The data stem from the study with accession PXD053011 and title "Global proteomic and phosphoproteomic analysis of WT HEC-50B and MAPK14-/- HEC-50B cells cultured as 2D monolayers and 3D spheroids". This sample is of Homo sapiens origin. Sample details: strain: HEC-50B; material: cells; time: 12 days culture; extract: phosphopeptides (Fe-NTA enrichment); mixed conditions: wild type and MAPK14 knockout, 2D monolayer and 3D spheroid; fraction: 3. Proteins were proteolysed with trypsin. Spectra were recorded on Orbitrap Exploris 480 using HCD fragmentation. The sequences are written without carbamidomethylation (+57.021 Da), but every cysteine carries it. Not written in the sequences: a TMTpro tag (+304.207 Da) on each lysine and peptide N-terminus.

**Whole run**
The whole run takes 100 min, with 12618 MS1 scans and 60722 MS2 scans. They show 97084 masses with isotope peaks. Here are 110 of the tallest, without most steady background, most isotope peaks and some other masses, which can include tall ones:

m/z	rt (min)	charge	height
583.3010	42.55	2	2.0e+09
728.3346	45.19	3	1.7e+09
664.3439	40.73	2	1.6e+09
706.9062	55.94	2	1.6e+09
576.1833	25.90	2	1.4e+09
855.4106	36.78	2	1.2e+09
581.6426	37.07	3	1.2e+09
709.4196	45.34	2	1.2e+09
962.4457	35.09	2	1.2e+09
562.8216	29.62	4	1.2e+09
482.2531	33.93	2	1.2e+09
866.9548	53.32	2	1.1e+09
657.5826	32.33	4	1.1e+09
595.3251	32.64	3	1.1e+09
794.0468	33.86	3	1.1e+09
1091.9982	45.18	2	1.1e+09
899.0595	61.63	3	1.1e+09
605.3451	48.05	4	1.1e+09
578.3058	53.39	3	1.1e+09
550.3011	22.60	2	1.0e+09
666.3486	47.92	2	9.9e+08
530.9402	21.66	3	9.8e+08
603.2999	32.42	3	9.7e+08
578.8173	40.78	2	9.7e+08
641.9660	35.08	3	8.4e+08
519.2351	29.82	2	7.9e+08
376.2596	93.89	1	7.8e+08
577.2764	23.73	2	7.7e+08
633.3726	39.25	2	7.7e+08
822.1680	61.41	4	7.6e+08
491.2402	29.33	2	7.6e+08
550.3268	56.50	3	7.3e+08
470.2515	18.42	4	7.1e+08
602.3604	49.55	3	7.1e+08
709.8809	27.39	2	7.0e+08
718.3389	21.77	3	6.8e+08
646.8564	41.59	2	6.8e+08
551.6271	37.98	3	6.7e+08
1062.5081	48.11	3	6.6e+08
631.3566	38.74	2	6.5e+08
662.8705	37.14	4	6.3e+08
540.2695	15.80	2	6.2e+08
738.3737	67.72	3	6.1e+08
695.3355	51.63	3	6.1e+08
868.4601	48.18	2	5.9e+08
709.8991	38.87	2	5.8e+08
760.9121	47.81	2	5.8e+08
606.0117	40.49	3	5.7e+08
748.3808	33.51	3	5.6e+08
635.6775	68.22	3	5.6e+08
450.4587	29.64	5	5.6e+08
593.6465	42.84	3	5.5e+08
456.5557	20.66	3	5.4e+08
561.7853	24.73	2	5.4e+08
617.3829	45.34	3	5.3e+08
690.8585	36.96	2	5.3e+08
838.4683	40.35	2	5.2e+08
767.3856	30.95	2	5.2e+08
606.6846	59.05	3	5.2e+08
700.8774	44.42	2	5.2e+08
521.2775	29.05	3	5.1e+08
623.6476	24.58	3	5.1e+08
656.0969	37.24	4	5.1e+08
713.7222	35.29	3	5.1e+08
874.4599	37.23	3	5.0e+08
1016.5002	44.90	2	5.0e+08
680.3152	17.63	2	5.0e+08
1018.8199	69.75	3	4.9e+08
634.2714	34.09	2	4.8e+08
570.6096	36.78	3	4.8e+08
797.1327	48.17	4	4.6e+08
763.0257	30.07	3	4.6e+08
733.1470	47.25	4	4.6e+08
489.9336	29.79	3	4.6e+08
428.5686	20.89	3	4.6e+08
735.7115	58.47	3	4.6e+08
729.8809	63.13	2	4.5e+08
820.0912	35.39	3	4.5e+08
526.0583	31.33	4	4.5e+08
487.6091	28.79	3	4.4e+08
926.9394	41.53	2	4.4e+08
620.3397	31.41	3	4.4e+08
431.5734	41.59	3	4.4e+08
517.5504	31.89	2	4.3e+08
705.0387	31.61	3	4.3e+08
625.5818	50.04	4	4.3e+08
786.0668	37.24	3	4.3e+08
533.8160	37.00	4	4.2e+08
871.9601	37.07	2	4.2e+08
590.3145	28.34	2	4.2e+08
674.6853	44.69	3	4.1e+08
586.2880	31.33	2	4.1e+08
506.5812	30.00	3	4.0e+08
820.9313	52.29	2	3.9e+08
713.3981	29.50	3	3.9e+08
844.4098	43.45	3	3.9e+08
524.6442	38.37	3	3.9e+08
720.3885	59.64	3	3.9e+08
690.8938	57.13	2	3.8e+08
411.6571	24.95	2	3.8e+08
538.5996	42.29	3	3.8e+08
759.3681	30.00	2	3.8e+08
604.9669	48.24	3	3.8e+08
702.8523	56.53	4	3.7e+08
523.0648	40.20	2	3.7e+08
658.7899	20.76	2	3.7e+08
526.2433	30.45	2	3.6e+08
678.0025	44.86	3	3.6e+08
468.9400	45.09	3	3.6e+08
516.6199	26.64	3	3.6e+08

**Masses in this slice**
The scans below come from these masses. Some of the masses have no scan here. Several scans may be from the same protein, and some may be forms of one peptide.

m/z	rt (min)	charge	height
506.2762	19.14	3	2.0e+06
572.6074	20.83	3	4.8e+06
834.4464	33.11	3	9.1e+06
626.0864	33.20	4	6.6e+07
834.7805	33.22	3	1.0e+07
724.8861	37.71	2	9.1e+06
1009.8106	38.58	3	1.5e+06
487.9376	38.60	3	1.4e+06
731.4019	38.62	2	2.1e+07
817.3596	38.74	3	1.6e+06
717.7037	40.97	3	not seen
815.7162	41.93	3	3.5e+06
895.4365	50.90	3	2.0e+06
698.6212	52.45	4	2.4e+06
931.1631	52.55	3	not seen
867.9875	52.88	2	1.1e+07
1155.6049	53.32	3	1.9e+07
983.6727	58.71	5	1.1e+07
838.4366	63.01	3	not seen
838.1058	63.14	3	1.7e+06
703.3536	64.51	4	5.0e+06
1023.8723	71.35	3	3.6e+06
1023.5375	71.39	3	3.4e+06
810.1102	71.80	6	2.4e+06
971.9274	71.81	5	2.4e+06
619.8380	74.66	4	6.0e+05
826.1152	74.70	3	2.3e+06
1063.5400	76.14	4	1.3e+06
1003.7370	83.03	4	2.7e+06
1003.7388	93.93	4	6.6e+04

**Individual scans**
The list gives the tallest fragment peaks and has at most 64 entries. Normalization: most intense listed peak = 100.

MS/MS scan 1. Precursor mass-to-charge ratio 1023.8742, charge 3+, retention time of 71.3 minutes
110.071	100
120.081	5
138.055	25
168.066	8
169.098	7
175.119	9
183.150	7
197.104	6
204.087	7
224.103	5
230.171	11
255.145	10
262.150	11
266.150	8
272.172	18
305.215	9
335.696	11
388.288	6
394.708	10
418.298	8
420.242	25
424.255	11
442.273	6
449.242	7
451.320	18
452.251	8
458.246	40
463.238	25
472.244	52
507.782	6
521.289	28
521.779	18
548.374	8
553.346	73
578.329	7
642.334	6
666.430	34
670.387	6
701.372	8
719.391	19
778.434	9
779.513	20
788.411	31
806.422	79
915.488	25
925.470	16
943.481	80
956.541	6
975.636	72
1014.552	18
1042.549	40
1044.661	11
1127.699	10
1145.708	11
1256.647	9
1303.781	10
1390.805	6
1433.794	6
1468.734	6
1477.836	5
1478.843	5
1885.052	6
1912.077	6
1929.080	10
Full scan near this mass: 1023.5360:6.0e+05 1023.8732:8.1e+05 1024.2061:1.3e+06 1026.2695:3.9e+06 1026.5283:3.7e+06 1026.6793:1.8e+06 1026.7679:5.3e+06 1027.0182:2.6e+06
Explained peaks: 175.119 is y1 +R; 272.172 is y2 +P; 553.346 is y5 +PAL; 666.430 is y6 +L; 779.513 is y7 +L; 975.636 is y9 +PV; 701.372 is y13²⁺; 788.411 is y15²⁺ +SS; 420.242 is b1 +D; 521.289 is b2 +T; 719.391 is b4 +PT; 806.422 is b5 +S; 943.481 is b6 +H; 472.244 is b6²⁺; 1042.549 is b7 +V; 521.779 is b7²⁺; 642.334 is b10²⁺ +PSG; 255.145 is y2-NH3; 1044.661 is y10-H3PO4; 1145.708 is y11-H3PO4; 1303.781 is y13-H3PO4; 1390.805 is y14-H3PO4; 1477.836 is y15-H3PO4; 1929.080 is y20-H3PO4; 925.470 is b6-H2O; 463.238 is b6-H2O²⁺; 915.488 is a6; 1014.552 is a7; 169.098 is internal-PA; 452.251 is internal-PSGPL; 110.071 is Imm-H; 305.215 is intact tag; 1478.843 is y15-H3PO4+i
Call: DTPTSHVPSGPLSSSATS[Phospho]PVLLPALPR selected as M+1
Confidence in the match: 0.95
Could also be: n/a

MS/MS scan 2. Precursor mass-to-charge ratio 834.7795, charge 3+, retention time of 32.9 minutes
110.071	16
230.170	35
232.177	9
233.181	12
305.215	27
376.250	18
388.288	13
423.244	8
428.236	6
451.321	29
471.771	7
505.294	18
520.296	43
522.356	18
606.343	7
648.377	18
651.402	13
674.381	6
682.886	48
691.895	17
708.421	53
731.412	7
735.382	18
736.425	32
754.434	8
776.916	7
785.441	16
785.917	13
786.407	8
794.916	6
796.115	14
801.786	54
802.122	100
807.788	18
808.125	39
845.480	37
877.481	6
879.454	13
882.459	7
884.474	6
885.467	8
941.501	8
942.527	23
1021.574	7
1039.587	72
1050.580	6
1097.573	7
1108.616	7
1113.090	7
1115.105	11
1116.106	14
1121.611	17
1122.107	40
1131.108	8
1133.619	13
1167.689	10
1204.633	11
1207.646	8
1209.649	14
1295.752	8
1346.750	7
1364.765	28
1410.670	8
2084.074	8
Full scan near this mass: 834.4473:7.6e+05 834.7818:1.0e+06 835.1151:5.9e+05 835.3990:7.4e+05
Explained peaks: 451.321 is y1 +K; 522.356 is y2 +A; 651.402 is y3 +E; 708.421 is y4 +G; 845.480 is y5 +H; 423.244 is y5²⁺; 942.527 is y6 +P; 471.771 is y6²⁺; 1039.587 is y7 +P; 520.296 is y7²⁺; 376.250 is b1 +A; 505.294 is b2 +E; 606.343 is b3 +T; 735.382 is b4 +E; 1167.689 is b5 +K; 1295.752 is b6 +Q; 648.377 is b6²⁺; 1021.574 is y7-H2O; 1108.616 is y8-H3PO4; 1364.765 is b7-H3PO4; 682.886 is b7-H3PO4²⁺; 731.412 is b8-H3PO4²⁺; 941.501 is b12-H3PO4²⁺; 801.786 is parent-H3PO4³⁺; 110.071 is Imm-H; 305.215 is intact tag; 802.122 is parent-H3PO4³⁺+i
Call: AETEKQS[Phospho]PPHGEAK selected as M+1
Confidence in the match: 0.99
Could also be: n/a

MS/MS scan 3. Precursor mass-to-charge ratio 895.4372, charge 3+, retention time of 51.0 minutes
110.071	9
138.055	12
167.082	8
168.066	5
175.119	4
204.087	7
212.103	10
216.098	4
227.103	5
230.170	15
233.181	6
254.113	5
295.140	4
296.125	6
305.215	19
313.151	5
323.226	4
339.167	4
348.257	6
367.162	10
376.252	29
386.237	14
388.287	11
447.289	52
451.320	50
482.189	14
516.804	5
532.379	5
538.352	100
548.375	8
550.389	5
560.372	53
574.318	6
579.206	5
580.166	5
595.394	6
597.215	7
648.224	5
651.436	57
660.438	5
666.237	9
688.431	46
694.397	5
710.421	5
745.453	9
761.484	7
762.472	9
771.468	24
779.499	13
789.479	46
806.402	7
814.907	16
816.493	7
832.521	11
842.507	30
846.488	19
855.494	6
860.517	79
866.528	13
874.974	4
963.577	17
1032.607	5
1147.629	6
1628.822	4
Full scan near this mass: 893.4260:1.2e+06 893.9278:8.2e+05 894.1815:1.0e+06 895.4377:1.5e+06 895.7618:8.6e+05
Explained peaks: 451.320 is y1 +K; 538.352 is y2 +S; 651.436 is y3 +L; 779.499 is y4 +Q; 866.528 is y5 +S; 963.577 is y6 +P; 376.252 is b1 +A; 447.289 is b2 +A; 560.372 is b3 +L; 688.431 is b4 +Q; 789.479 is b5 +T; 860.517 is b6 +A; 761.484 is y4-H2O; 762.472 is y4-NH3; 1032.607 is y7-H3PO4; 516.804 is y7-H3PO4²⁺; 1147.629 is y8-H3PO4; 574.318 is y8-H3PO4²⁺; 771.468 is b5-H2O; 842.507 is b6-H2O; 348.257 is a1; 532.379 is a3; 660.438 is a4; 832.521 is a6; 216.098 is internal-SQ; 227.103 is internal-PE; 295.140 is internal-PSQ-H2O; 313.151 is internal-PSQ; 580.166 is internal-PES[Phospho]AD; 305.215 is intact tag
Call: AALQTAPES[Phospho]ADDS[Phospho]PSQLSK
Confidence in the match: 0.90
Could also be: n/a

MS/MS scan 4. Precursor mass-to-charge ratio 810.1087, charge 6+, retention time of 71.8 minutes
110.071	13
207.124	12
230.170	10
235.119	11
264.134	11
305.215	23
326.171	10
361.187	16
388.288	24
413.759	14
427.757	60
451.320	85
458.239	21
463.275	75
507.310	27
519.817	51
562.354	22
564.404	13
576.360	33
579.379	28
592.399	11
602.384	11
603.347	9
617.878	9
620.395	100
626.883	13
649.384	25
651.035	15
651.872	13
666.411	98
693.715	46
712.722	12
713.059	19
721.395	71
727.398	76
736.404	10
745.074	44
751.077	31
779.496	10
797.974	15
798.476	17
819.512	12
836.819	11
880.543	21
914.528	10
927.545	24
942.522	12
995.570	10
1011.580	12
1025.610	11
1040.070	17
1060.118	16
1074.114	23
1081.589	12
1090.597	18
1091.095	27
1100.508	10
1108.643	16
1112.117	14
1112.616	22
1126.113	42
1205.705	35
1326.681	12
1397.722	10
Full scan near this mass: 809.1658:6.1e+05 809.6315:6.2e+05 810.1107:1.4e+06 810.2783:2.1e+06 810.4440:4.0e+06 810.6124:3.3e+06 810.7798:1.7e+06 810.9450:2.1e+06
Explained peaks: 451.320 is y1 +K; 579.379 is y2 +Q; 666.411 is y3 +S; 779.496 is y4 +I; 880.543 is y5 +T; 995.570 is y6 +D; 1205.705 is y8 +PL; 819.512 is y9²⁺ +K; 927.545 is y11²⁺ +SE; 1025.610 is y13²⁺ +PV; 507.310 is b2 +TT; 620.395 is b3 +I; 427.757 is b5²⁺ +PH; 463.275 is b6²⁺ +A; 519.817 is b7²⁺ +L; 576.360 is b8²⁺ +L; 626.883 is b9²⁺ +T; 797.974 is b11²⁺ +WR; 1040.070 is b16²⁺; 693.715 is b16³⁺; 1090.597 is b17²⁺ +T; 727.398 is b17³⁺; 1126.113 is b18²⁺ +A; 751.077 is b18³⁺; 562.354 is y2-NH3; 649.384 is y3-NH3; 1060.118 is y14-H3PO4²⁺; 602.384 is b3-H2O; 617.878 is b9-H2O²⁺; 1081.589 is b17-H2O²⁺; 592.399 is a3; 207.124 is internal-PH-CO; 235.119 is internal-PH; 326.171 is internal-PLD; 110.071 is Imm-H; 305.215 is intact tag; 798.476 is b11²⁺+i; 1091.095 is b17²⁺+i
Call: TTIPHALLTWRPNSGETAPPPPS[Phospho]PVSEKPLDTISQK
Confidence in the match: 0.98
Could also be: n/a

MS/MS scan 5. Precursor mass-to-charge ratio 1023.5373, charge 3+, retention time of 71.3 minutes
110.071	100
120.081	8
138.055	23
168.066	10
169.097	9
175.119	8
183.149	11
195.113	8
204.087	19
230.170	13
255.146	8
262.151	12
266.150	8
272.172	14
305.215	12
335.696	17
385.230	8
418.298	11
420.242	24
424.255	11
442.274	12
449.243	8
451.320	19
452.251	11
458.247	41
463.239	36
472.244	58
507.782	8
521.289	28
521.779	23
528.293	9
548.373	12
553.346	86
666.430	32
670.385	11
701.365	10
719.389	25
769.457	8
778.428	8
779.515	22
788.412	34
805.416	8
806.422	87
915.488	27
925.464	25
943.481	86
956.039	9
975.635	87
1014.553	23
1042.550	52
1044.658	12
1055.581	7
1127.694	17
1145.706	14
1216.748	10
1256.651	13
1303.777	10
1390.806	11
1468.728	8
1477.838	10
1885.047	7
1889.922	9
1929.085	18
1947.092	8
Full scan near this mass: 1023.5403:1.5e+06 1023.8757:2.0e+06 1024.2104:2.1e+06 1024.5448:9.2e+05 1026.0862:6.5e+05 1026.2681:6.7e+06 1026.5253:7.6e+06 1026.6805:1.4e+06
Explained peaks: 175.119 is y1 +R; 272.172 is y2 +P; 553.346 is y5 +PAL; 666.430 is y6 +L; 779.515 is y7 +L; 975.635 is y9 +PV; 788.412 is y15²⁺; 420.242 is b1 +D; 521.289 is b2 +T; 719.389 is b4 +PT; 806.422 is b5 +S; 943.481 is b6 +H; 472.244 is b6²⁺; 1042.550 is b7 +V; 521.779 is b7²⁺; 255.146 is y2-NH3; 1044.658 is y10-H3PO4; 1145.706 is y11-H3PO4; 1216.748 is y12-H3PO4; 1303.777 is y13-H3PO4; 1390.806 is y14-H3PO4; 1477.838 is y15-H3PO4; 1929.085 is y20-H3PO4; 925.464 is b6-H2O; 463.239 is b6-H2O²⁺; 778.428 is a5; 915.488 is a6; 1014.553 is a7; 169.097 is internal-PA; 452.251 is internal-PSGPL; 110.071 is Imm-H; 305.215 is intact tag
Call: DTPTSHVPSGPLSSSATS[Phospho]PVLLPALPR
Confidence in the match: 0.98
Could also be: n/a

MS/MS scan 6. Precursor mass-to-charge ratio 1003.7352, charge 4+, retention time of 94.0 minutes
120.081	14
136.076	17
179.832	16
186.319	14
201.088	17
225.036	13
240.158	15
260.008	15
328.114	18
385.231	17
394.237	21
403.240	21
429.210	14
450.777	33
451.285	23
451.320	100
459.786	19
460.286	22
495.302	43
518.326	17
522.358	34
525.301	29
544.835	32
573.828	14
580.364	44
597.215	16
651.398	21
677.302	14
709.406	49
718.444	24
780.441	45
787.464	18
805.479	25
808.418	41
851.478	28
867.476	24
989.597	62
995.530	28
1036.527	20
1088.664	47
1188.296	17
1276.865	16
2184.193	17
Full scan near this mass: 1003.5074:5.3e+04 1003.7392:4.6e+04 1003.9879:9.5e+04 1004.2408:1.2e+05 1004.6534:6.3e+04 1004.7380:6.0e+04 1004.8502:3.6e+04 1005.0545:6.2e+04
Explained peaks: 451.320 is y1 +K; 580.364 is y2 +E; 709.406 is y3 +E; 780.441 is y4 +A; 851.478 is y5 +A; 995.530 is y7 +GS; 518.326 is b2 +NV; 718.444 is b4 +LS; 805.479 is b5 +S; 989.597 is b7 +LA; 1088.664 is b8 +V; 787.464 is b5-H2O; 201.088 is internal-AE; 136.076 is Imm-Y
Call: NVLSSLAVYAEDS[Phospho]EPESDGEAGIEAVGSAAEEK
Confidence in the match: 0.40
Could also be: NVLSSLAVYAEDSEPES[Phospho]DGEAGIEAVGSAAEEK - 0.35; NVLSSLAVY[Phospho]AEDSEPESDGEAGIEAVGSAAEEK - 0.10
Too few site-determining ions to place the modification firmly.

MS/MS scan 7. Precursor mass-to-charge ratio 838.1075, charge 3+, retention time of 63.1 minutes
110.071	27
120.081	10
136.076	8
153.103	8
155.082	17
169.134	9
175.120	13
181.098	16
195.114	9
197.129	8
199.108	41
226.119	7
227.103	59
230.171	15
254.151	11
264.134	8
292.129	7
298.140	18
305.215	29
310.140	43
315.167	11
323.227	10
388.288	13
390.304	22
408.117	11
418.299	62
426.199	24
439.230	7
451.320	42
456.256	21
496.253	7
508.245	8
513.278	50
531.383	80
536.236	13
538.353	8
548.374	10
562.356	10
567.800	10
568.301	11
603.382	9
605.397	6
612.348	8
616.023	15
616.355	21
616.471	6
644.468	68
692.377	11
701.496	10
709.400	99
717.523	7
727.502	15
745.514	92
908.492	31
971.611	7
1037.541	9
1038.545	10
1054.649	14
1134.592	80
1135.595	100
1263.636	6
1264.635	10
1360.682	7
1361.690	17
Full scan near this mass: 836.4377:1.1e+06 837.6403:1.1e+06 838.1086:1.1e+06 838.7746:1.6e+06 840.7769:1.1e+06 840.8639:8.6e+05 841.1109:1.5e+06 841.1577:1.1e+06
Explained peaks: 175.120 is y1 +R; 456.256 is y4 +PPS; 513.278 is y5 +G; 612.348 is y6 +V; 709.400 is y7 +P; 908.492 is y9 +AQ; 1037.541 is y10 +E; 1134.592 is y11 +P; 567.800 is y11²⁺; 1263.636 is y12 +E; 1360.682 is y13 +P; 418.299 is b1 +L; 531.383 is b2 +I; 644.468 is b3 +I; 745.514 is b4 +T; 971.611 is b6 +PE; 439.230 is y4-NH3; 496.253 is y5-NH3; 692.377 is y7-NH3; 727.502 is b4-H2O; 1054.649 is b7-H3PO4; 390.304 is a1; 616.471 is a3; 717.523 is a4; 155.082 is internal-GP; 169.134 is internal-PV-CO; 181.098 is internal-TP-H2O; 195.114 is internal-PP; 197.129 is internal-PV; 199.108 is internal-TP; 226.119 is internal-QP; 227.103 is internal-PE; 254.151 is internal-PVG; 298.140 is internal-PEA; 408.117 is internal-PET[Phospho]; 426.199 is internal-PEAQ; 305.215 is intact tag; 568.301 is y11²⁺+i; 1038.545 is y10+i; 1135.595 is y11+i
Call: LIITPET[Phospho]PEPEAQPVGPPSR
Confidence in the match: 0.99
Could also be: n/a

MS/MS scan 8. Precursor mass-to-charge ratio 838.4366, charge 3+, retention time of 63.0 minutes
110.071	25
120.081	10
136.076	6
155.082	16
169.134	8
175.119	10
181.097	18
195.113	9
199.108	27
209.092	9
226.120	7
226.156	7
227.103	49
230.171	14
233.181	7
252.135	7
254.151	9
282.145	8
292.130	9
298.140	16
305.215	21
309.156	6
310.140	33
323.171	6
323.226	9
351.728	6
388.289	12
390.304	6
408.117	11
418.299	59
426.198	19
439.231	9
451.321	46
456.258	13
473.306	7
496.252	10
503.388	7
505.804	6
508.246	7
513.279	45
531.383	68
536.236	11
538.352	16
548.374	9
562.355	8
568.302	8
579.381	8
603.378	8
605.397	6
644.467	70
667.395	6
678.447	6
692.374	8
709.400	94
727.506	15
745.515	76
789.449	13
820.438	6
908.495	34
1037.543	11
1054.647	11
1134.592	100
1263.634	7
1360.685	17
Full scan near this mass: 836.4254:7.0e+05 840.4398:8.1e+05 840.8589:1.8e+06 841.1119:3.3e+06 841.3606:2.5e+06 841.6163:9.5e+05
Explained peaks: 175.119 is y1 +R; 456.258 is y4 +PPS; 513.279 is y5 +G; 709.400 is y7 +PV; 908.495 is y9 +AQ; 1037.543 is y10 +E; 1134.592 is y11 +P; 1263.634 is y12 +E; 1360.685 is y13 +P; 418.299 is b1 +L; 531.383 is b2 +I; 644.467 is b3 +I; 745.515 is b4 +T; 439.231 is y4-NH3; 496.252 is y5-NH3; 692.374 is y7-NH3; 820.438 is y8-NH3; 727.506 is b4-H2O; 1054.647 is b7-H3PO4; 390.304 is a1; 503.388 is a2; 155.082 is internal-GP; 181.097 is internal-TP-H2O; 195.113 is internal-PP; 199.108 is internal-TP; 209.092 is internal-PE-H2O; 226.120 is internal-QP; 227.103 is internal-PE; 252.135 is internal-GPP; 254.151 is internal-PVG; 282.145 is internal-PPS; 298.140 is internal-PEA; 408.117 is internal-PET[Phospho]; 426.198 is internal-PEAQ; 305.215 is intact tag
Call: LIITPET[Phospho]PEPEAQPVGPPSR selected as M+1
Confidence in the match: 0.98
Could also be: n/a

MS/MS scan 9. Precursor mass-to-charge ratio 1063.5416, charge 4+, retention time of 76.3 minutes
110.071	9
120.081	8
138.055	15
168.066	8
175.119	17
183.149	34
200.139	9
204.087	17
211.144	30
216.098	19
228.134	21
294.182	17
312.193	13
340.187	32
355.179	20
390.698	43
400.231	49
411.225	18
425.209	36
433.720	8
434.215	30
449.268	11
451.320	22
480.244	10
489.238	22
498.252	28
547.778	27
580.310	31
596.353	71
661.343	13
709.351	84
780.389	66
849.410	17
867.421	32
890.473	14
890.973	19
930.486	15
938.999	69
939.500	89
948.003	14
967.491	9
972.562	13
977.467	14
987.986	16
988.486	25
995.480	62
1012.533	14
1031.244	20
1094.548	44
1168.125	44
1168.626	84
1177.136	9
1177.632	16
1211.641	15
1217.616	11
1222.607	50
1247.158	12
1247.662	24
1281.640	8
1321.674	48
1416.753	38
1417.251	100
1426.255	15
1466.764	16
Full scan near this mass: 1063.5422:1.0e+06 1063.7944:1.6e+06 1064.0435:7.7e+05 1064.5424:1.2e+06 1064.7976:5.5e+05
Explained peaks: 175.119 is y1 +R; 400.231 is y4 +PGA; 596.353 is y6 +PV; 987.986 is y18²⁺; 449.268 is b2 +GS; 580.310 is b3 +M; 709.351 is b4 +E; 780.389 is b5 +A; 867.421 is b6 +S; 995.480 is b7 +Q; 1094.548 is b8 +V; 1222.607 is b9 +Q; 1321.674 is b10 +V; 972.562 is y10-H3PO4; 890.473 is y17-H3PO4²⁺; 938.999 is y18-H3PO4²⁺; 1012.533 is y19-H3PO4²⁺; 1168.125 is y22-H3PO4²⁺; 1211.641 is y23-H3PO4²⁺; 1247.158 is y24-H3PO4²⁺; 1416.753 is y27-H3PO4²⁺; 849.410 is b6-H2O; 977.467 is b7-H2O; 967.491 is a7; 183.149 is internal-PL-CO; 200.139 is internal-QV-CO; 211.144 is internal-PL; 216.098 is internal-SQ; 228.134 is internal-QV; 294.182 is internal-PVP; 312.193 is internal-PIT; 340.187 is internal-PLE; 411.225 is internal-PLEA; 120.081 is Imm-F; 890.973 is y17-H3PO4²⁺+i; 939.500 is y18-H3PO4²⁺+i; 988.486 is y18²⁺+i; 1168.626 is y22-H3PO4²⁺+i; 1247.662 is y24-H3PO4²⁺+i; 1417.251 is y27-H3PO4²⁺+i
Call: GSMEASQVQVPLEASPITFPPPCAPERPPIS[Phospho]PVPGAR
Confidence in the match: 0.99
Could also be: n/a

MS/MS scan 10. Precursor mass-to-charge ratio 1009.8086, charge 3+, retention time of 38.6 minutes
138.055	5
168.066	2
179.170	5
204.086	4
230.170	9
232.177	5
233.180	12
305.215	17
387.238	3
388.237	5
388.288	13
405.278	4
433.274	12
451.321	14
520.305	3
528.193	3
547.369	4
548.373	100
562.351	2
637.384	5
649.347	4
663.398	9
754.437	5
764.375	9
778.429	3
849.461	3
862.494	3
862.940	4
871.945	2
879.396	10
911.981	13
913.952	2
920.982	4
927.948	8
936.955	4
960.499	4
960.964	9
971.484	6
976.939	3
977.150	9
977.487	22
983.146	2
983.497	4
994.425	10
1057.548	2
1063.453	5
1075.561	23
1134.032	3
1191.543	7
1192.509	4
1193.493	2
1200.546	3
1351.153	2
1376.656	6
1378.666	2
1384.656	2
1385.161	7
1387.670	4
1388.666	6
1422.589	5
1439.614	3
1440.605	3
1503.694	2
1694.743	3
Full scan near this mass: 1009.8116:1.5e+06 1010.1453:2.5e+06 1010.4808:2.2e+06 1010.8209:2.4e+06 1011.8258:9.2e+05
Explained peaks: 451.321 is y1 +K; 548.373 is y2 +P; 663.398 is y3 +D; 778.429 is y4 +D; 849.461 is y5 +A; 1075.561 is y7 +PE; 754.437 is y8²⁺ +K; 433.274 is b1 +Q; 520.305 is b2 +S; 649.347 is b3 +E; 764.375 is b4 +D; 879.396 is b5 +D; 994.425 is b6 +D; 976.939 is b11²⁺; 960.499 is y6-H2O; 1057.548 is y7-H2O; 1063.453 is b7-H3PO4; 1422.589 is b10-H3PO4; 927.948 is b11-H3PO4²⁺; 1134.032 is b15-H3PO4²⁺; 1191.543 is b16-H3PO4²⁺; 405.278 is a1; 977.150 is parent-H3PO4³⁺; 528.193 is internal-PEADD; 562.351 is internal-EK; 305.215 is intact tag; 977.487 is parent-H3PO4³⁺+i
Call: QSEDDDS[Phospho]ETEKPEADDPK
Confidence in the match: 0.90
Could also be: QSEDDDSET[Phospho]EKPEADDPK - 0.05
Too few site-determining ions to place the modification firmly.

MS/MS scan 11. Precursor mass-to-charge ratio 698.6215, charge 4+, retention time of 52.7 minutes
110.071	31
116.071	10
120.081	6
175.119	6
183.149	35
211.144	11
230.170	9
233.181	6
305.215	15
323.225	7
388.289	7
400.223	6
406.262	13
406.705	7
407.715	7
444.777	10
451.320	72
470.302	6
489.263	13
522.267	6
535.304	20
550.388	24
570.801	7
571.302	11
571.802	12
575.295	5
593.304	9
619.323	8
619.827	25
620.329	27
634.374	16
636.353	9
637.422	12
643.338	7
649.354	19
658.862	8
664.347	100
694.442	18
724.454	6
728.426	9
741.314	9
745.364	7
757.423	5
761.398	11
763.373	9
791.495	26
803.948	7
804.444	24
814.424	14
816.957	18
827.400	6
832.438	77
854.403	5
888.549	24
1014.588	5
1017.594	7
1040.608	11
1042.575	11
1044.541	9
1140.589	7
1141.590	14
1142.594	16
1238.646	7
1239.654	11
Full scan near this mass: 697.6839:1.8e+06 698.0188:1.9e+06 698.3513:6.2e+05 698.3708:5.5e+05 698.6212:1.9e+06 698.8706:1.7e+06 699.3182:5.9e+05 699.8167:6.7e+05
Explained peaks: 451.320 is y1 +K; 550.388 is y2 +V; 637.422 is y3 +S; 694.442 is y4 +G; 791.495 is y5 +P; 888.549 is y6 +P; 444.777 is y6²⁺; 406.262 is b1 +T; 535.304 is b2 +E; 664.347 is b3 +E; 761.398 is b4 +P; 832.438 is b5 +A; 1042.575 is b7 +PI; 814.424 is b5-H2O; 636.353 is a3; 804.444 is a5; 183.149 is internal-PI-CO; 211.144 is internal-PI; 522.267 is internal-PISHS; 593.304 is internal-PISHSA; 110.071 is Imm-H; 305.215 is intact tag
Call: TEEPAPIPISHSATS[Phospho]PPGSVK selected as M+1
Confidence in the match: 0.50
Could also be: TEEPAPIPIS[Phospho]HSATSPPGSVK selected as M+1 - 0.20; TEEPAPIPISHS[Phospho]ATSPPGSVK selected as M+1 - 0.15; TEEPAPIPISHSAT[Phospho]SPPGSVK selected as M+1 - 0.05
Too few site-determining ions to place the modification firmly.

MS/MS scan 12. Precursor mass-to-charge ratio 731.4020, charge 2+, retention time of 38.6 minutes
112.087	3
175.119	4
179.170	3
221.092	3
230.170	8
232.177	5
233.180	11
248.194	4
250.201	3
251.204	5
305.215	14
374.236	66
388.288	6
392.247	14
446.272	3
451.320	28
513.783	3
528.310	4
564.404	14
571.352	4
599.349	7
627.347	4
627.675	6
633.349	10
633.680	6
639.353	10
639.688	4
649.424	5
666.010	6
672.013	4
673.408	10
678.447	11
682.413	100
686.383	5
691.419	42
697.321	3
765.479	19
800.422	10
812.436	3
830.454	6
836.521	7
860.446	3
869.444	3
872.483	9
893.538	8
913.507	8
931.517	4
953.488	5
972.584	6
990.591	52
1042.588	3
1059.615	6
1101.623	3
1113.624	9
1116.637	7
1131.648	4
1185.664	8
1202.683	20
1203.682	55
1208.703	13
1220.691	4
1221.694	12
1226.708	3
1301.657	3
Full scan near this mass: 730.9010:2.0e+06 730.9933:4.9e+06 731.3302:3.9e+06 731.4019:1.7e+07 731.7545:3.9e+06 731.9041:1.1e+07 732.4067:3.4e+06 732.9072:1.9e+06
Explained peaks: 451.320 is y1 +K; 564.404 is y2 +L; 678.447 is y3 +N; 765.479 is y4 +S; 836.521 is y5 +A; 893.538 is y6 +G; 990.591 is y7 +P; 697.321 is b4; 374.236 is y4-H2O²⁺; 972.584 is y7-H2O; 528.310 is b3-H3PO4; 599.349 is b4-H3PO4; 686.383 is b5-H3PO4; 800.422 is b6-H3PO4; 913.507 is b7-H3PO4; 682.413 is parent-H3PO4²⁺; 305.215 is intact tag
Call: S[Phospho]PGASNLK
Confidence in the match: 0.99
Could also be: n/a

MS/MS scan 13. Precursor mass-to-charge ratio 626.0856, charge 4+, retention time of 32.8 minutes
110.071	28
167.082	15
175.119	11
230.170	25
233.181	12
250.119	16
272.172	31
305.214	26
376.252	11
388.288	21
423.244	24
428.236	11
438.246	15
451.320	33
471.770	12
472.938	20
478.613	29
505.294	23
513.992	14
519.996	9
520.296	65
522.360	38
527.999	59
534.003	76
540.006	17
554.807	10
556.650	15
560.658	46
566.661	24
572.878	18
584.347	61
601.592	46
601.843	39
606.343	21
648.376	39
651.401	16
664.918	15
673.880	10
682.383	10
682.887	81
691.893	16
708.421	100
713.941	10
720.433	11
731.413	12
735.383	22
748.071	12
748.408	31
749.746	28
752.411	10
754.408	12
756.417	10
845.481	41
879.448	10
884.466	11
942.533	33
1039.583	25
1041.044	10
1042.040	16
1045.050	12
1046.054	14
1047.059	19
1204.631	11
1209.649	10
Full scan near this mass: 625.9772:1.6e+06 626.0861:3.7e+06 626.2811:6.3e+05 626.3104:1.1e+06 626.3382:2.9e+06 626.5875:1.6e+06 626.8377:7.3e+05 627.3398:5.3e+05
Explained peaks: 451.320 is y1 +K; 522.360 is y2 +A; 651.401 is y3 +E; 708.421 is y4 +G; 845.481 is y5 +H; 423.244 is y5²⁺; 942.533 is y6 +P; 471.770 is y6²⁺; 1039.583 is y7 +P; 520.296 is y7²⁺; 376.252 is b1 +A; 505.294 is b2 +E; 606.343 is b3 +T; 735.383 is b4 +E; 584.347 is b5²⁺ +K; 648.376 is b6²⁺ +Q; 554.807 is y8-H3PO4²⁺; 682.887 is b7-H3PO4²⁺; 731.413 is b8-H3PO4²⁺; 601.592 is parent-H3PO4⁴⁺; 110.071 is Imm-H; 305.214 is intact tag; 601.843 is parent-H3PO4⁴⁺+i
Call: AETEKQS[Phospho]PPHGEAK
Confidence in the match: 0.99
Could also be: n/a

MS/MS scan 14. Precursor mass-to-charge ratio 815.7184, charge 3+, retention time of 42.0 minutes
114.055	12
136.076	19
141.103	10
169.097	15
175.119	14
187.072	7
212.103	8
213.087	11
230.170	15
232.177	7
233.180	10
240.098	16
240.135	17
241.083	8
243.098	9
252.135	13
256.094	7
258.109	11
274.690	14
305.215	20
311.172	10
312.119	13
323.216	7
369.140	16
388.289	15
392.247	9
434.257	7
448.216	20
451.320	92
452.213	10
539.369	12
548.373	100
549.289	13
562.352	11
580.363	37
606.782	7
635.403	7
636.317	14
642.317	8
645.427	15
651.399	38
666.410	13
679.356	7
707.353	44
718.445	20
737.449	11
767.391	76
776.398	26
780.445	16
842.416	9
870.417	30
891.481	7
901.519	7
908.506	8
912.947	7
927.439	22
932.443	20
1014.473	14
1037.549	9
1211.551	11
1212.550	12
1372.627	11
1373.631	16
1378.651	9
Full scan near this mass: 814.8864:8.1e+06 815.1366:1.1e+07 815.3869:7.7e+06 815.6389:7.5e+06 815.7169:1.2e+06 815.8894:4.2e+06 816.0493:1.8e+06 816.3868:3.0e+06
Explained peaks: 451.320 is y1 +K; 580.363 is y2 +E; 651.399 is y3 +A; 780.445 is y4 +E; 908.506 is y5 +Q; 1037.549 is y6 +E; 434.257 is b1 +E; 549.289 is b2 +D; 636.317 is b3 +S; 707.353 is b4 +A; 870.417 is b5 +Y; 927.439 is b6 +G; 1014.473 is b7 +S; 562.352 is y2-H2O; 891.481 is y5-NH3; 1211.551 is b9-H3PO4; 679.356 is a4; 136.076 is Imm-Y; 305.215 is intact tag; 1212.550 is b9-H3PO4+i
Call: EDSAYGSQS[Phospho]VEQEAEK
Confidence in the match: 0.95
Could also be: EDSAYGS[Phospho]QSVEQEAEK - 0.05
Too few site-determining ions to place the modification firmly.

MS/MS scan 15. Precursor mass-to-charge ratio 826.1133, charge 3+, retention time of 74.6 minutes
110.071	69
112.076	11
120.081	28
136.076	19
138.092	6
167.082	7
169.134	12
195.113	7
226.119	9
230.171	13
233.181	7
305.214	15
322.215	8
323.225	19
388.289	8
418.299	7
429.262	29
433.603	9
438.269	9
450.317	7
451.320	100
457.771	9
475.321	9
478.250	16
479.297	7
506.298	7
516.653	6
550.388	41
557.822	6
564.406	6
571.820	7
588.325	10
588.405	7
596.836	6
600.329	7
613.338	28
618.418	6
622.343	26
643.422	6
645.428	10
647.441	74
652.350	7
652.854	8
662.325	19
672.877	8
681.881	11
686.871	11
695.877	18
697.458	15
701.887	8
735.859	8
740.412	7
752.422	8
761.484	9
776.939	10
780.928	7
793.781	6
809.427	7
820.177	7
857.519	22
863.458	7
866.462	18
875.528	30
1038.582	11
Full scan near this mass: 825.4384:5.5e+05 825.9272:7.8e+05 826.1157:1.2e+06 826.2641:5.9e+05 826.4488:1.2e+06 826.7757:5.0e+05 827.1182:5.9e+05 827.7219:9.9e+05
Explained peaks: 451.320 is y1 +K; 550.388 is y2 +V; 647.441 is y3 +P; 761.484 is y4 +N; 875.528 is y6 +GG; 438.269 is y6²⁺; 478.250 is b5²⁺; 643.422 is b3-H3PO4; 322.215 is b3-H3PO4²⁺; 857.519 is b5-H3PO4; 429.262 is b5-H3PO4²⁺; 457.771 is b6-H3PO4²⁺; 506.298 is b7-H3PO4²⁺; 571.820 is b8-H3PO4²⁺; 622.343 is b9-H3PO4²⁺; 662.325 is b9-H2O²⁺; 695.877 is b10-H3PO4²⁺; 735.859 is b10-H2O²⁺; 752.422 is b11-H3PO4²⁺; 780.928 is b12-H3PO4²⁺; 866.462 is b14-H3PO4²⁺; 120.081 is Imm-F; 305.214 is intact tag
Call: RLS[Phospho]VDGPMTFLGGNPVK
Confidence in the match: 0.99
Could also be: n/a

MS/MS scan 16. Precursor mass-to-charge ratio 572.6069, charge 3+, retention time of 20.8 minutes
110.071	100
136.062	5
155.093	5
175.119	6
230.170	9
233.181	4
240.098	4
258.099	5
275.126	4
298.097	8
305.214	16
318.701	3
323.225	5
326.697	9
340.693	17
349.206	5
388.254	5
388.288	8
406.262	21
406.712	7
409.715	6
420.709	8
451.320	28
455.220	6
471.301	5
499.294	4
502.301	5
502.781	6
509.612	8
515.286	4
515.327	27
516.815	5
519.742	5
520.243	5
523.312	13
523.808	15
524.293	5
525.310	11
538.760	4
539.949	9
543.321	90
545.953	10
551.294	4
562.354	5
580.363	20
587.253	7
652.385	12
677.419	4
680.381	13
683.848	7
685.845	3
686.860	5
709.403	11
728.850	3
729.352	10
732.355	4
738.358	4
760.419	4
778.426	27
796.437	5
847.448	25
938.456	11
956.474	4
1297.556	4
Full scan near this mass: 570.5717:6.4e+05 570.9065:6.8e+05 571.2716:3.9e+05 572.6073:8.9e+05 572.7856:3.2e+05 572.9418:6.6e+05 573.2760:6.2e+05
Explained peaks: 451.320 is y1 +K; 580.363 is y2 +E; 709.403 is y3 +E; 587.253 is y6²⁺ +HCS[Phospho]; 406.262 is b1 +T; 543.321 is b2 +H; 680.381 is b3 +H; 340.693 is b3²⁺; 420.709 is b4²⁺ +C; 562.354 is y2-H2O; 778.426 is y4-H3PO4; 938.456 is y5-H3PO4; 525.310 is b2-H2O; 455.220 is b5-H3PO4²⁺; 519.742 is b6-H3PO4²⁺; 515.327 is a2; 652.385 is a3; 539.949 is parent-H3PO4³⁺; 275.126 is internal-HH; 298.097 is internal-HC; 110.071 is Imm-H; 305.214 is intact tag; 520.243 is b6-H3PO4²⁺+i
Call: THHCS[Phospho]EEK
Confidence in the match: 0.99
Could also be: n/a

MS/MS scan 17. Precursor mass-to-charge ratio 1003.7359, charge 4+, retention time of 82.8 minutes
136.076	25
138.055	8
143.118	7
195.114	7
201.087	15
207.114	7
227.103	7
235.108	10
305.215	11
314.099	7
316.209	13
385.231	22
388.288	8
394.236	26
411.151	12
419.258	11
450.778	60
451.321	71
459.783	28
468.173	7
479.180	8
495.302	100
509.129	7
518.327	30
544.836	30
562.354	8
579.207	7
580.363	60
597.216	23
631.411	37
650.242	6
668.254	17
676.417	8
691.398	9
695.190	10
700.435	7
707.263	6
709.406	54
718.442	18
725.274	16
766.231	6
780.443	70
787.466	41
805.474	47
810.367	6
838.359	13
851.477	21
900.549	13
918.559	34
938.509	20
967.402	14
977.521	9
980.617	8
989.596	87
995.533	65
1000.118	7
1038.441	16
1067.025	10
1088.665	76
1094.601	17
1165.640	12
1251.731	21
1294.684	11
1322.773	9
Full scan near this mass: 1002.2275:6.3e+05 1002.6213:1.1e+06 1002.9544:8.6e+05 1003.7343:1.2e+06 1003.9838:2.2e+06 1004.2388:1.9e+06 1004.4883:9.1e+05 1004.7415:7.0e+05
Explained peaks: 451.321 is y1 +K; 580.363 is y2 +E; 709.406 is y3 +E; 780.443 is y4 +A; 851.477 is y5 +A; 938.509 is y6 +S; 995.533 is y7 +G; 1094.601 is y8 +V; 1165.640 is y9 +A; 1294.684 is y10 +E; 419.258 is b1 +N; 518.327 is b2 +V; 631.411 is b3 +L; 718.442 is b4 +S; 805.474 is b5 +S; 918.559 is b6 +L; 989.596 is b7 +A; 1088.665 is b8 +V; 1251.731 is b9 +Y; 1322.773 is b10 +A; 562.354 is y2-H2O; 691.398 is y3-H2O; 977.521 is y7-H2O; 700.435 is b4-H2O; 787.466 is b5-H2O; 900.549 is b6-H2O; 201.087 is internal-AE; 207.114 is internal-YA-CO; 227.103 is internal-EP; 235.108 is internal-YA; 479.180 is internal-YAED; 509.129 is internal-DS[Phospho]EP; 136.076 is Imm-Y; 305.215 is intact tag
Call: NVLSSLAVYAEDS[Phospho]EPESDGEAGIEAVGSAAEEK
Confidence in the match: 0.55
Could also be: NVLSSLAVYAEDSEPES[Phospho]DGEAGIEAVGSAAEEK - 0.45
Too few site-determining ions to place the modification firmly.

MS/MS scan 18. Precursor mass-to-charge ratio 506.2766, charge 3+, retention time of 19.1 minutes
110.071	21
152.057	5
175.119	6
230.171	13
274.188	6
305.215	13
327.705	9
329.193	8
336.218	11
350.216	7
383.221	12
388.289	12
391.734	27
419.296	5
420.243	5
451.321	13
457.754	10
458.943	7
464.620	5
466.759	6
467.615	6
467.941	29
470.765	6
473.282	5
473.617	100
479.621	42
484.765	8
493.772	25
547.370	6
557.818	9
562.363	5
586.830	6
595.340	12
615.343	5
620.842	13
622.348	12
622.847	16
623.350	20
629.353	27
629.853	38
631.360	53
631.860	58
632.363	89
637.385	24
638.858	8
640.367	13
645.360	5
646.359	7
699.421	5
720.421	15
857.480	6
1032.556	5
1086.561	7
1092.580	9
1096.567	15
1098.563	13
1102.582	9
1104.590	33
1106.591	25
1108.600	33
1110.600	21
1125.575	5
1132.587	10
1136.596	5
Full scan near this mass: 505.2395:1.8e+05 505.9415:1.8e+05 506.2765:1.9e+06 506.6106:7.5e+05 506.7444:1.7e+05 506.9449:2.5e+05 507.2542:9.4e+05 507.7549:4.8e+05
Explained peaks: 451.321 is y1 +K; 637.385 is y3 +GE; 562.363 is b2 +RT; 699.421 is b3 +H; 350.216 is b3²⁺; 720.421 is y4-H3PO4; 857.480 is y5-H3PO4; 391.734 is b4-H3PO4²⁺; 420.243 is b5-H3PO4²⁺; 484.765 is b6-H3PO4²⁺; 473.617 is parent-H3PO4³⁺; 110.071 is Imm-H; 305.215 is intact tag
Call: RTHT[Phospho]GEK
Confidence in the match: 0.60
Could also be: n/a

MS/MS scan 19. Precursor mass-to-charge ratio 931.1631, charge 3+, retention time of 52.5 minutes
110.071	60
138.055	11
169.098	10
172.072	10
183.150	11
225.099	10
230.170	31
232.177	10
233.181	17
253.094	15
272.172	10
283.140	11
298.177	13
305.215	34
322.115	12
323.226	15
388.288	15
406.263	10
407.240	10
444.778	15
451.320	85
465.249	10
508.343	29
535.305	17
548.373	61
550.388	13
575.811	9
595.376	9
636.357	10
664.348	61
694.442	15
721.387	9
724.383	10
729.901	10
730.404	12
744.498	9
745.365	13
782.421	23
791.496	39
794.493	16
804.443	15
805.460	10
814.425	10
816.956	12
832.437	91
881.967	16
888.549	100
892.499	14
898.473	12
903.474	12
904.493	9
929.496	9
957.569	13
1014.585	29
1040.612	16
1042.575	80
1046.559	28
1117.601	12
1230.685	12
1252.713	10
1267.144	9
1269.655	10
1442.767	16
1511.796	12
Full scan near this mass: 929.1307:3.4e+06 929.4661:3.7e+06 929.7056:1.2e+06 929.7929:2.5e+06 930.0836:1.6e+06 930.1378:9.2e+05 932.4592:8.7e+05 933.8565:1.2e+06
Explained peaks: 451.320 is y1 +K; 550.388 is y2 +V; 694.442 is y4 +GS; 791.496 is y5 +P; 888.549 is y6 +P; 444.778 is y6²⁺; 406.263 is b1 +T; 535.305 is b2 +E; 664.348 is b3 +E; 832.437 is b5 +PA; 929.496 is b6 +P; 1042.575 is b7 +I; 1252.713 is b9 +PI; 782.421 is b12²⁺ +SHS; 957.569 is y7-H3PO4; 814.425 is b5-H2O; 729.901 is b11-H2O²⁺; 636.357 is a3; 804.443 is a5; 1014.585 is a7; 169.098 is internal-PA; 225.099 is internal-SH; 298.177 is internal-PIS; 110.071 is Imm-H; 305.215 is intact tag; 730.404 is b11-H2O²⁺+i
Call: TEEPAPIPISHSATS[Phospho]PPGSVK selected as M+1
Confidence in the match: 0.95
Could also be: n/a

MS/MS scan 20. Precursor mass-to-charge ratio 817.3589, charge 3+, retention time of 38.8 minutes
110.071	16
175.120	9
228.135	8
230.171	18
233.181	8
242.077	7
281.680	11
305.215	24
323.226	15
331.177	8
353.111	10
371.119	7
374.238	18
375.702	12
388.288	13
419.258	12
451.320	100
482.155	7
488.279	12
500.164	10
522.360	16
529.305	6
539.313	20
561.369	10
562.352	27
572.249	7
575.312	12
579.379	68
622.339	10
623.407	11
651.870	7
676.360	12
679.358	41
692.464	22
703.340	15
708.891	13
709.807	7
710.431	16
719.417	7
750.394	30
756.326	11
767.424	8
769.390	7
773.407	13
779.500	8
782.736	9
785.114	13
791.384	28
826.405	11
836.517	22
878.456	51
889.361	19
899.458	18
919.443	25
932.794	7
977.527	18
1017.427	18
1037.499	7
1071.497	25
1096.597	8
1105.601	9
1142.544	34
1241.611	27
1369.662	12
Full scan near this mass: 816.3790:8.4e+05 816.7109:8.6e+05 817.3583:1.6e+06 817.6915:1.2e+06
Explained peaks: 451.320 is y1 +K; 579.379 is y2 +Q; 692.464 is y3 +L; 779.500 is y4 +S; 836.517 is y5 +G; 419.258 is b1 +N; 889.361 is b5; 1017.427 is b6 +Q; 561.369 is y2-H2O; 562.352 is y2-NH3; 281.680 is y2-NH3²⁺; 488.279 is b2-H3PO4; 575.312 is b3-H3PO4; 676.360 is b4-H3PO4; 756.326 is b4-H2O; 791.384 is b5-H3PO4; 919.443 is b6-H3PO4; 305.215 is intact tag
Call: NS[Phospho]STDQGS[Phospho]DEEGSLQK
Confidence in the match: 0.85
Could also be: NSS[Phospho]TDQGS[Phospho]DEEGSLQK - 0.10
Too few site-determining ions to place the modification firmly.

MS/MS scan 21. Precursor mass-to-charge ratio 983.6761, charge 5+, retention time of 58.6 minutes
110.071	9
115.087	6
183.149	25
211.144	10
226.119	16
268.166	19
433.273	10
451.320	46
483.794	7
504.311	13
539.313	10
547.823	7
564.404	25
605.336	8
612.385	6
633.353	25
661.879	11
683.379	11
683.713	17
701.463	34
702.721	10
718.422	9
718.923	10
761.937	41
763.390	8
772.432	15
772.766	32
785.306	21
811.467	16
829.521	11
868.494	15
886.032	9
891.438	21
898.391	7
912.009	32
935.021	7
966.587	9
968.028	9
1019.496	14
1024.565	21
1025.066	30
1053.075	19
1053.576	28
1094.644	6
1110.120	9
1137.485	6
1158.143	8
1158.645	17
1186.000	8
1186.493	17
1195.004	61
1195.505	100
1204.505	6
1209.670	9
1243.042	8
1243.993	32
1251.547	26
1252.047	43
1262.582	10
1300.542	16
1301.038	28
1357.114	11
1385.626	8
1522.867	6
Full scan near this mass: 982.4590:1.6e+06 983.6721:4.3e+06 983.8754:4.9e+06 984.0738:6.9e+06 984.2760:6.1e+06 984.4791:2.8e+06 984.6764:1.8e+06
Explained peaks: 451.320 is y1 +K; 564.404 is y2 +L; 701.463 is y3 +H; 829.521 is y4 +Q; 966.587 is y5 +H; 483.794 is y5²⁺; 1094.644 is y6 +Q; 547.823 is y6²⁺; 1209.670 is y7 +D; 605.336 is y7²⁺; 661.879 is y8²⁺ +L; 718.422 is y9²⁺ +L; 1522.867 is y10 +S; 761.937 is y10²⁺; 811.467 is y11²⁺ +V; 868.494 is y12²⁺ +N; 912.009 is y13²⁺ +S; 1024.565 is y15²⁺ +PQ; 683.379 is y15³⁺; 1053.075 is y16²⁺ +G; 1158.143 is y18²⁺ +PL; 772.432 is y18³⁺; 433.273 is b2 +GA; 504.311 is b3 +A; 633.353 is b4 +E; 891.438 is b6 +EE; 1019.496 is b7 +Q; 1262.582 is b9 +QD; 1243.993 is b20²⁺; 1300.542 is b21²⁺ +I; 539.313 is y6-NH3²⁺; 1137.485 is b19-H3PO4²⁺; 1195.004 is b20-H3PO4²⁺; 1251.547 is b21-H3PO4²⁺; 183.149 is internal-IP-CO; 211.144 is internal-IP; 226.119 is internal-PQ; 268.166 is internal-PLG; 110.071 is Imm-H; 683.713 is y15³⁺+i; 718.923 is y9²⁺+i; 772.766 is y18³⁺+i; 1025.066 is y15²⁺+i; 1053.576 is y16²⁺+i; 1158.645 is y18²⁺+i; 1195.505 is b20-H3PO4²⁺+i; 1252.047 is b21-H3PO4²⁺+i; 1301.038 is b21²⁺+i
Call: GAAEEEQQDS[Phospho]GSEPRGDEDDIPLGPQSNVSLLDQHQHLK
Confidence in the match: 0.50
Could also be: GAAEEEQQDSGS[Phospho]EPRGDEDDIPLGPQSNVSLLDQHQHLK - 0.45
Too few site-determining ions to place the modification firmly.

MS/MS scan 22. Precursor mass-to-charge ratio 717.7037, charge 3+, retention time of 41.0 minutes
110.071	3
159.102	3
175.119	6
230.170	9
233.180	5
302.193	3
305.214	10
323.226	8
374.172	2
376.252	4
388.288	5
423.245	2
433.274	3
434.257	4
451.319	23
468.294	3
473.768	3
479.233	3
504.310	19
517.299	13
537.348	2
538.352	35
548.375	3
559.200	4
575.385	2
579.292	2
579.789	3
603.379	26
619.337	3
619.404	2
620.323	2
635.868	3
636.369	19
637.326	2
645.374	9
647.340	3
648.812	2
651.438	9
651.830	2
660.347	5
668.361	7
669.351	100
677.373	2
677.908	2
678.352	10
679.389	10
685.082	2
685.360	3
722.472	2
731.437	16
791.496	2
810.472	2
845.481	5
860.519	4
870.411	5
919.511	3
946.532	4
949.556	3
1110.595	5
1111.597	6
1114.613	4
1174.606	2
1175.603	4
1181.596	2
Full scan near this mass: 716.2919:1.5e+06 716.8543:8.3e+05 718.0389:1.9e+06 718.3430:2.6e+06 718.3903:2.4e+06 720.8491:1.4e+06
Explained peaks: 451.319 is y1 +K; 538.352 is y2 +S; 651.438 is y3 +L; 722.472 is y4 +A; 376.252 is b1 +A; 433.274 is b2 +G; 504.310 is b3 +A; 603.379 is b4 +V; 731.437 is b5 +Q; 845.481 is b6 +N; 946.532 is b7 +T; 1175.603 is b9 +ND; 791.496 is y5-H3PO4; 575.385 is a4; 305.214 is intact tag
Call: AGAVQNTNDSS[Phospho]ALSK
Confidence in the match: 0.60
Could also be: AGAVQNTNDS[Phospho]SALSK - 0.35
Too few site-determining ions to place the modification firmly.

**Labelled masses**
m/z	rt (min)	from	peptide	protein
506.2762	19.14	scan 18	RTHT[Phospho]GEK (uncertain)	SALL1 (or a close relative), if the peptide is right
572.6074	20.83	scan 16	THHCS[Phospho]EEK	PPIL4
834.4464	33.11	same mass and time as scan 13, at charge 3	AETEKQS[Phospho]PPHGEAK	ARFGEF1
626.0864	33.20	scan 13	AETEKQS[Phospho]PPHGEAK	ARFGEF1
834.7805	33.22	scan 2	AETEKQS[Phospho]PPHGEAK selected as M+1	ARFGEF1
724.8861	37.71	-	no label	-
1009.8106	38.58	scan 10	QSEDDDS[Phospho]ETEKPEADDPK (site uncertain)	SAP30BP
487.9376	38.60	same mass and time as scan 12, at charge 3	S[Phospho]PGASNLK	NFKB2
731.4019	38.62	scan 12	S[Phospho]PGASNLK	NFKB2
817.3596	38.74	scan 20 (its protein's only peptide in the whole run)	NS[Phospho]STDQGS[Phospho]DEEGSLQK (site uncertain)	GTF3C1 (rests on one peptide)
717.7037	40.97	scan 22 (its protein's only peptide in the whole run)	AGAVQNTNDSS[Phospho]ALSK (site uncertain)	LCMT2 (rests on one peptide)
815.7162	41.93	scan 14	EDSAYGSQS[Phospho]VEQEAEK (site uncertain)	NFKB2
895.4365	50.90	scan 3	AALQTAPES[Phospho]ADDS[Phospho]PSQLSK	FOXO3
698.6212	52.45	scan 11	TEEPAPIPISHSATS[Phospho]PPGSVK selected as M+1 (site uncertain)	SALL1
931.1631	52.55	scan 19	TEEPAPIPISHSATS[Phospho]PPGSVK selected as M+1	SALL1
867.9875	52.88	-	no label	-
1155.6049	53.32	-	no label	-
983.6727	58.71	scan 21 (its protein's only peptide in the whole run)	GAAEEEQQDS[Phospho]GSEPRGDEDDIPLGPQSNVSLLDQHQHLK (site uncertain)	DDX41 (rests on one peptide)
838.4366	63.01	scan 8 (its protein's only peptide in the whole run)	LIITPET[Phospho]PEPEAQPVGPPSR selected as M+1	ITPKC (rests on one peptide)
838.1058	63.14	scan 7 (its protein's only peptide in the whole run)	LIITPET[Phospho]PEPEAQPVGPPSR	ITPKC (rests on one peptide)
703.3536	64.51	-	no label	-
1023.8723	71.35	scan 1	DTPTSHVPSGPLSSSATS[Phospho]PVLLPALPR selected as M+1	SALL1
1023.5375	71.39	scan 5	DTPTSHVPSGPLSSSATS[Phospho]PVLLPALPR	SALL1
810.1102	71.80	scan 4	TTIPHALLTWRPNSGETAPPPPS[Phospho]PVSEKPLDTISQK	ARFGEF1
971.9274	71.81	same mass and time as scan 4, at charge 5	TTIPHALLTWRPNSGETAPPPPS[Phospho]PVSEKPLDTISQK	ARFGEF1
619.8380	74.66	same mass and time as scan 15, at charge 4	RLS[Phospho]VDGPMTFLGGNPVK	SALL1
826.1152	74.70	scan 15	RLS[Phospho]VDGPMTFLGGNPVK	SALL1
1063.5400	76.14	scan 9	GSMEASQVQVPLEASPITFPPPCAPERPPIS[Phospho]PVPGAR	PML (or a close relative)
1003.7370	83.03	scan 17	NVLSSLAVYAEDS[Phospho]EPESDGEAGIEAVGSAAEEK (site uncertain)	SAP30BP
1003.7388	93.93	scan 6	NVLSSLAVYAEDS[Phospho]EPESDGEAGIEAVGSAAEEK (site uncertain)	SAP30BP

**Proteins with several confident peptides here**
- Scans 1, 5, 11, 15 and 19: 3 peptides of Sal-like protein 1 (SALL1, Q9NSC2). These scans cover residues 572-592, 1102-1128 and 1196-1212 of its 1324 residues. Scan 18 may belong here too.
- Scans 2, 4 and 13: 2 peptides of Brefeldin A-inhibited guanine nucleotide-exchange protein 1 (ARFGEF1, Q9Y6D6). These scans cover residues 46-59 and 1533-1568 of its 1849 residues.
- Scans 6, 10 and 17: 2 peptides of SAP30-binding protein (SAP30BP, Q9UHR5). These scans cover residues 6-38 and 71-88 of its 308 residues.
- Scans 12 and 14: 2 peptides of Nuclear factor NF-kappa-B p100 subunit (NFKB2, Q00653). These scans cover residues 222-229 and 864-879 of its 900 residues.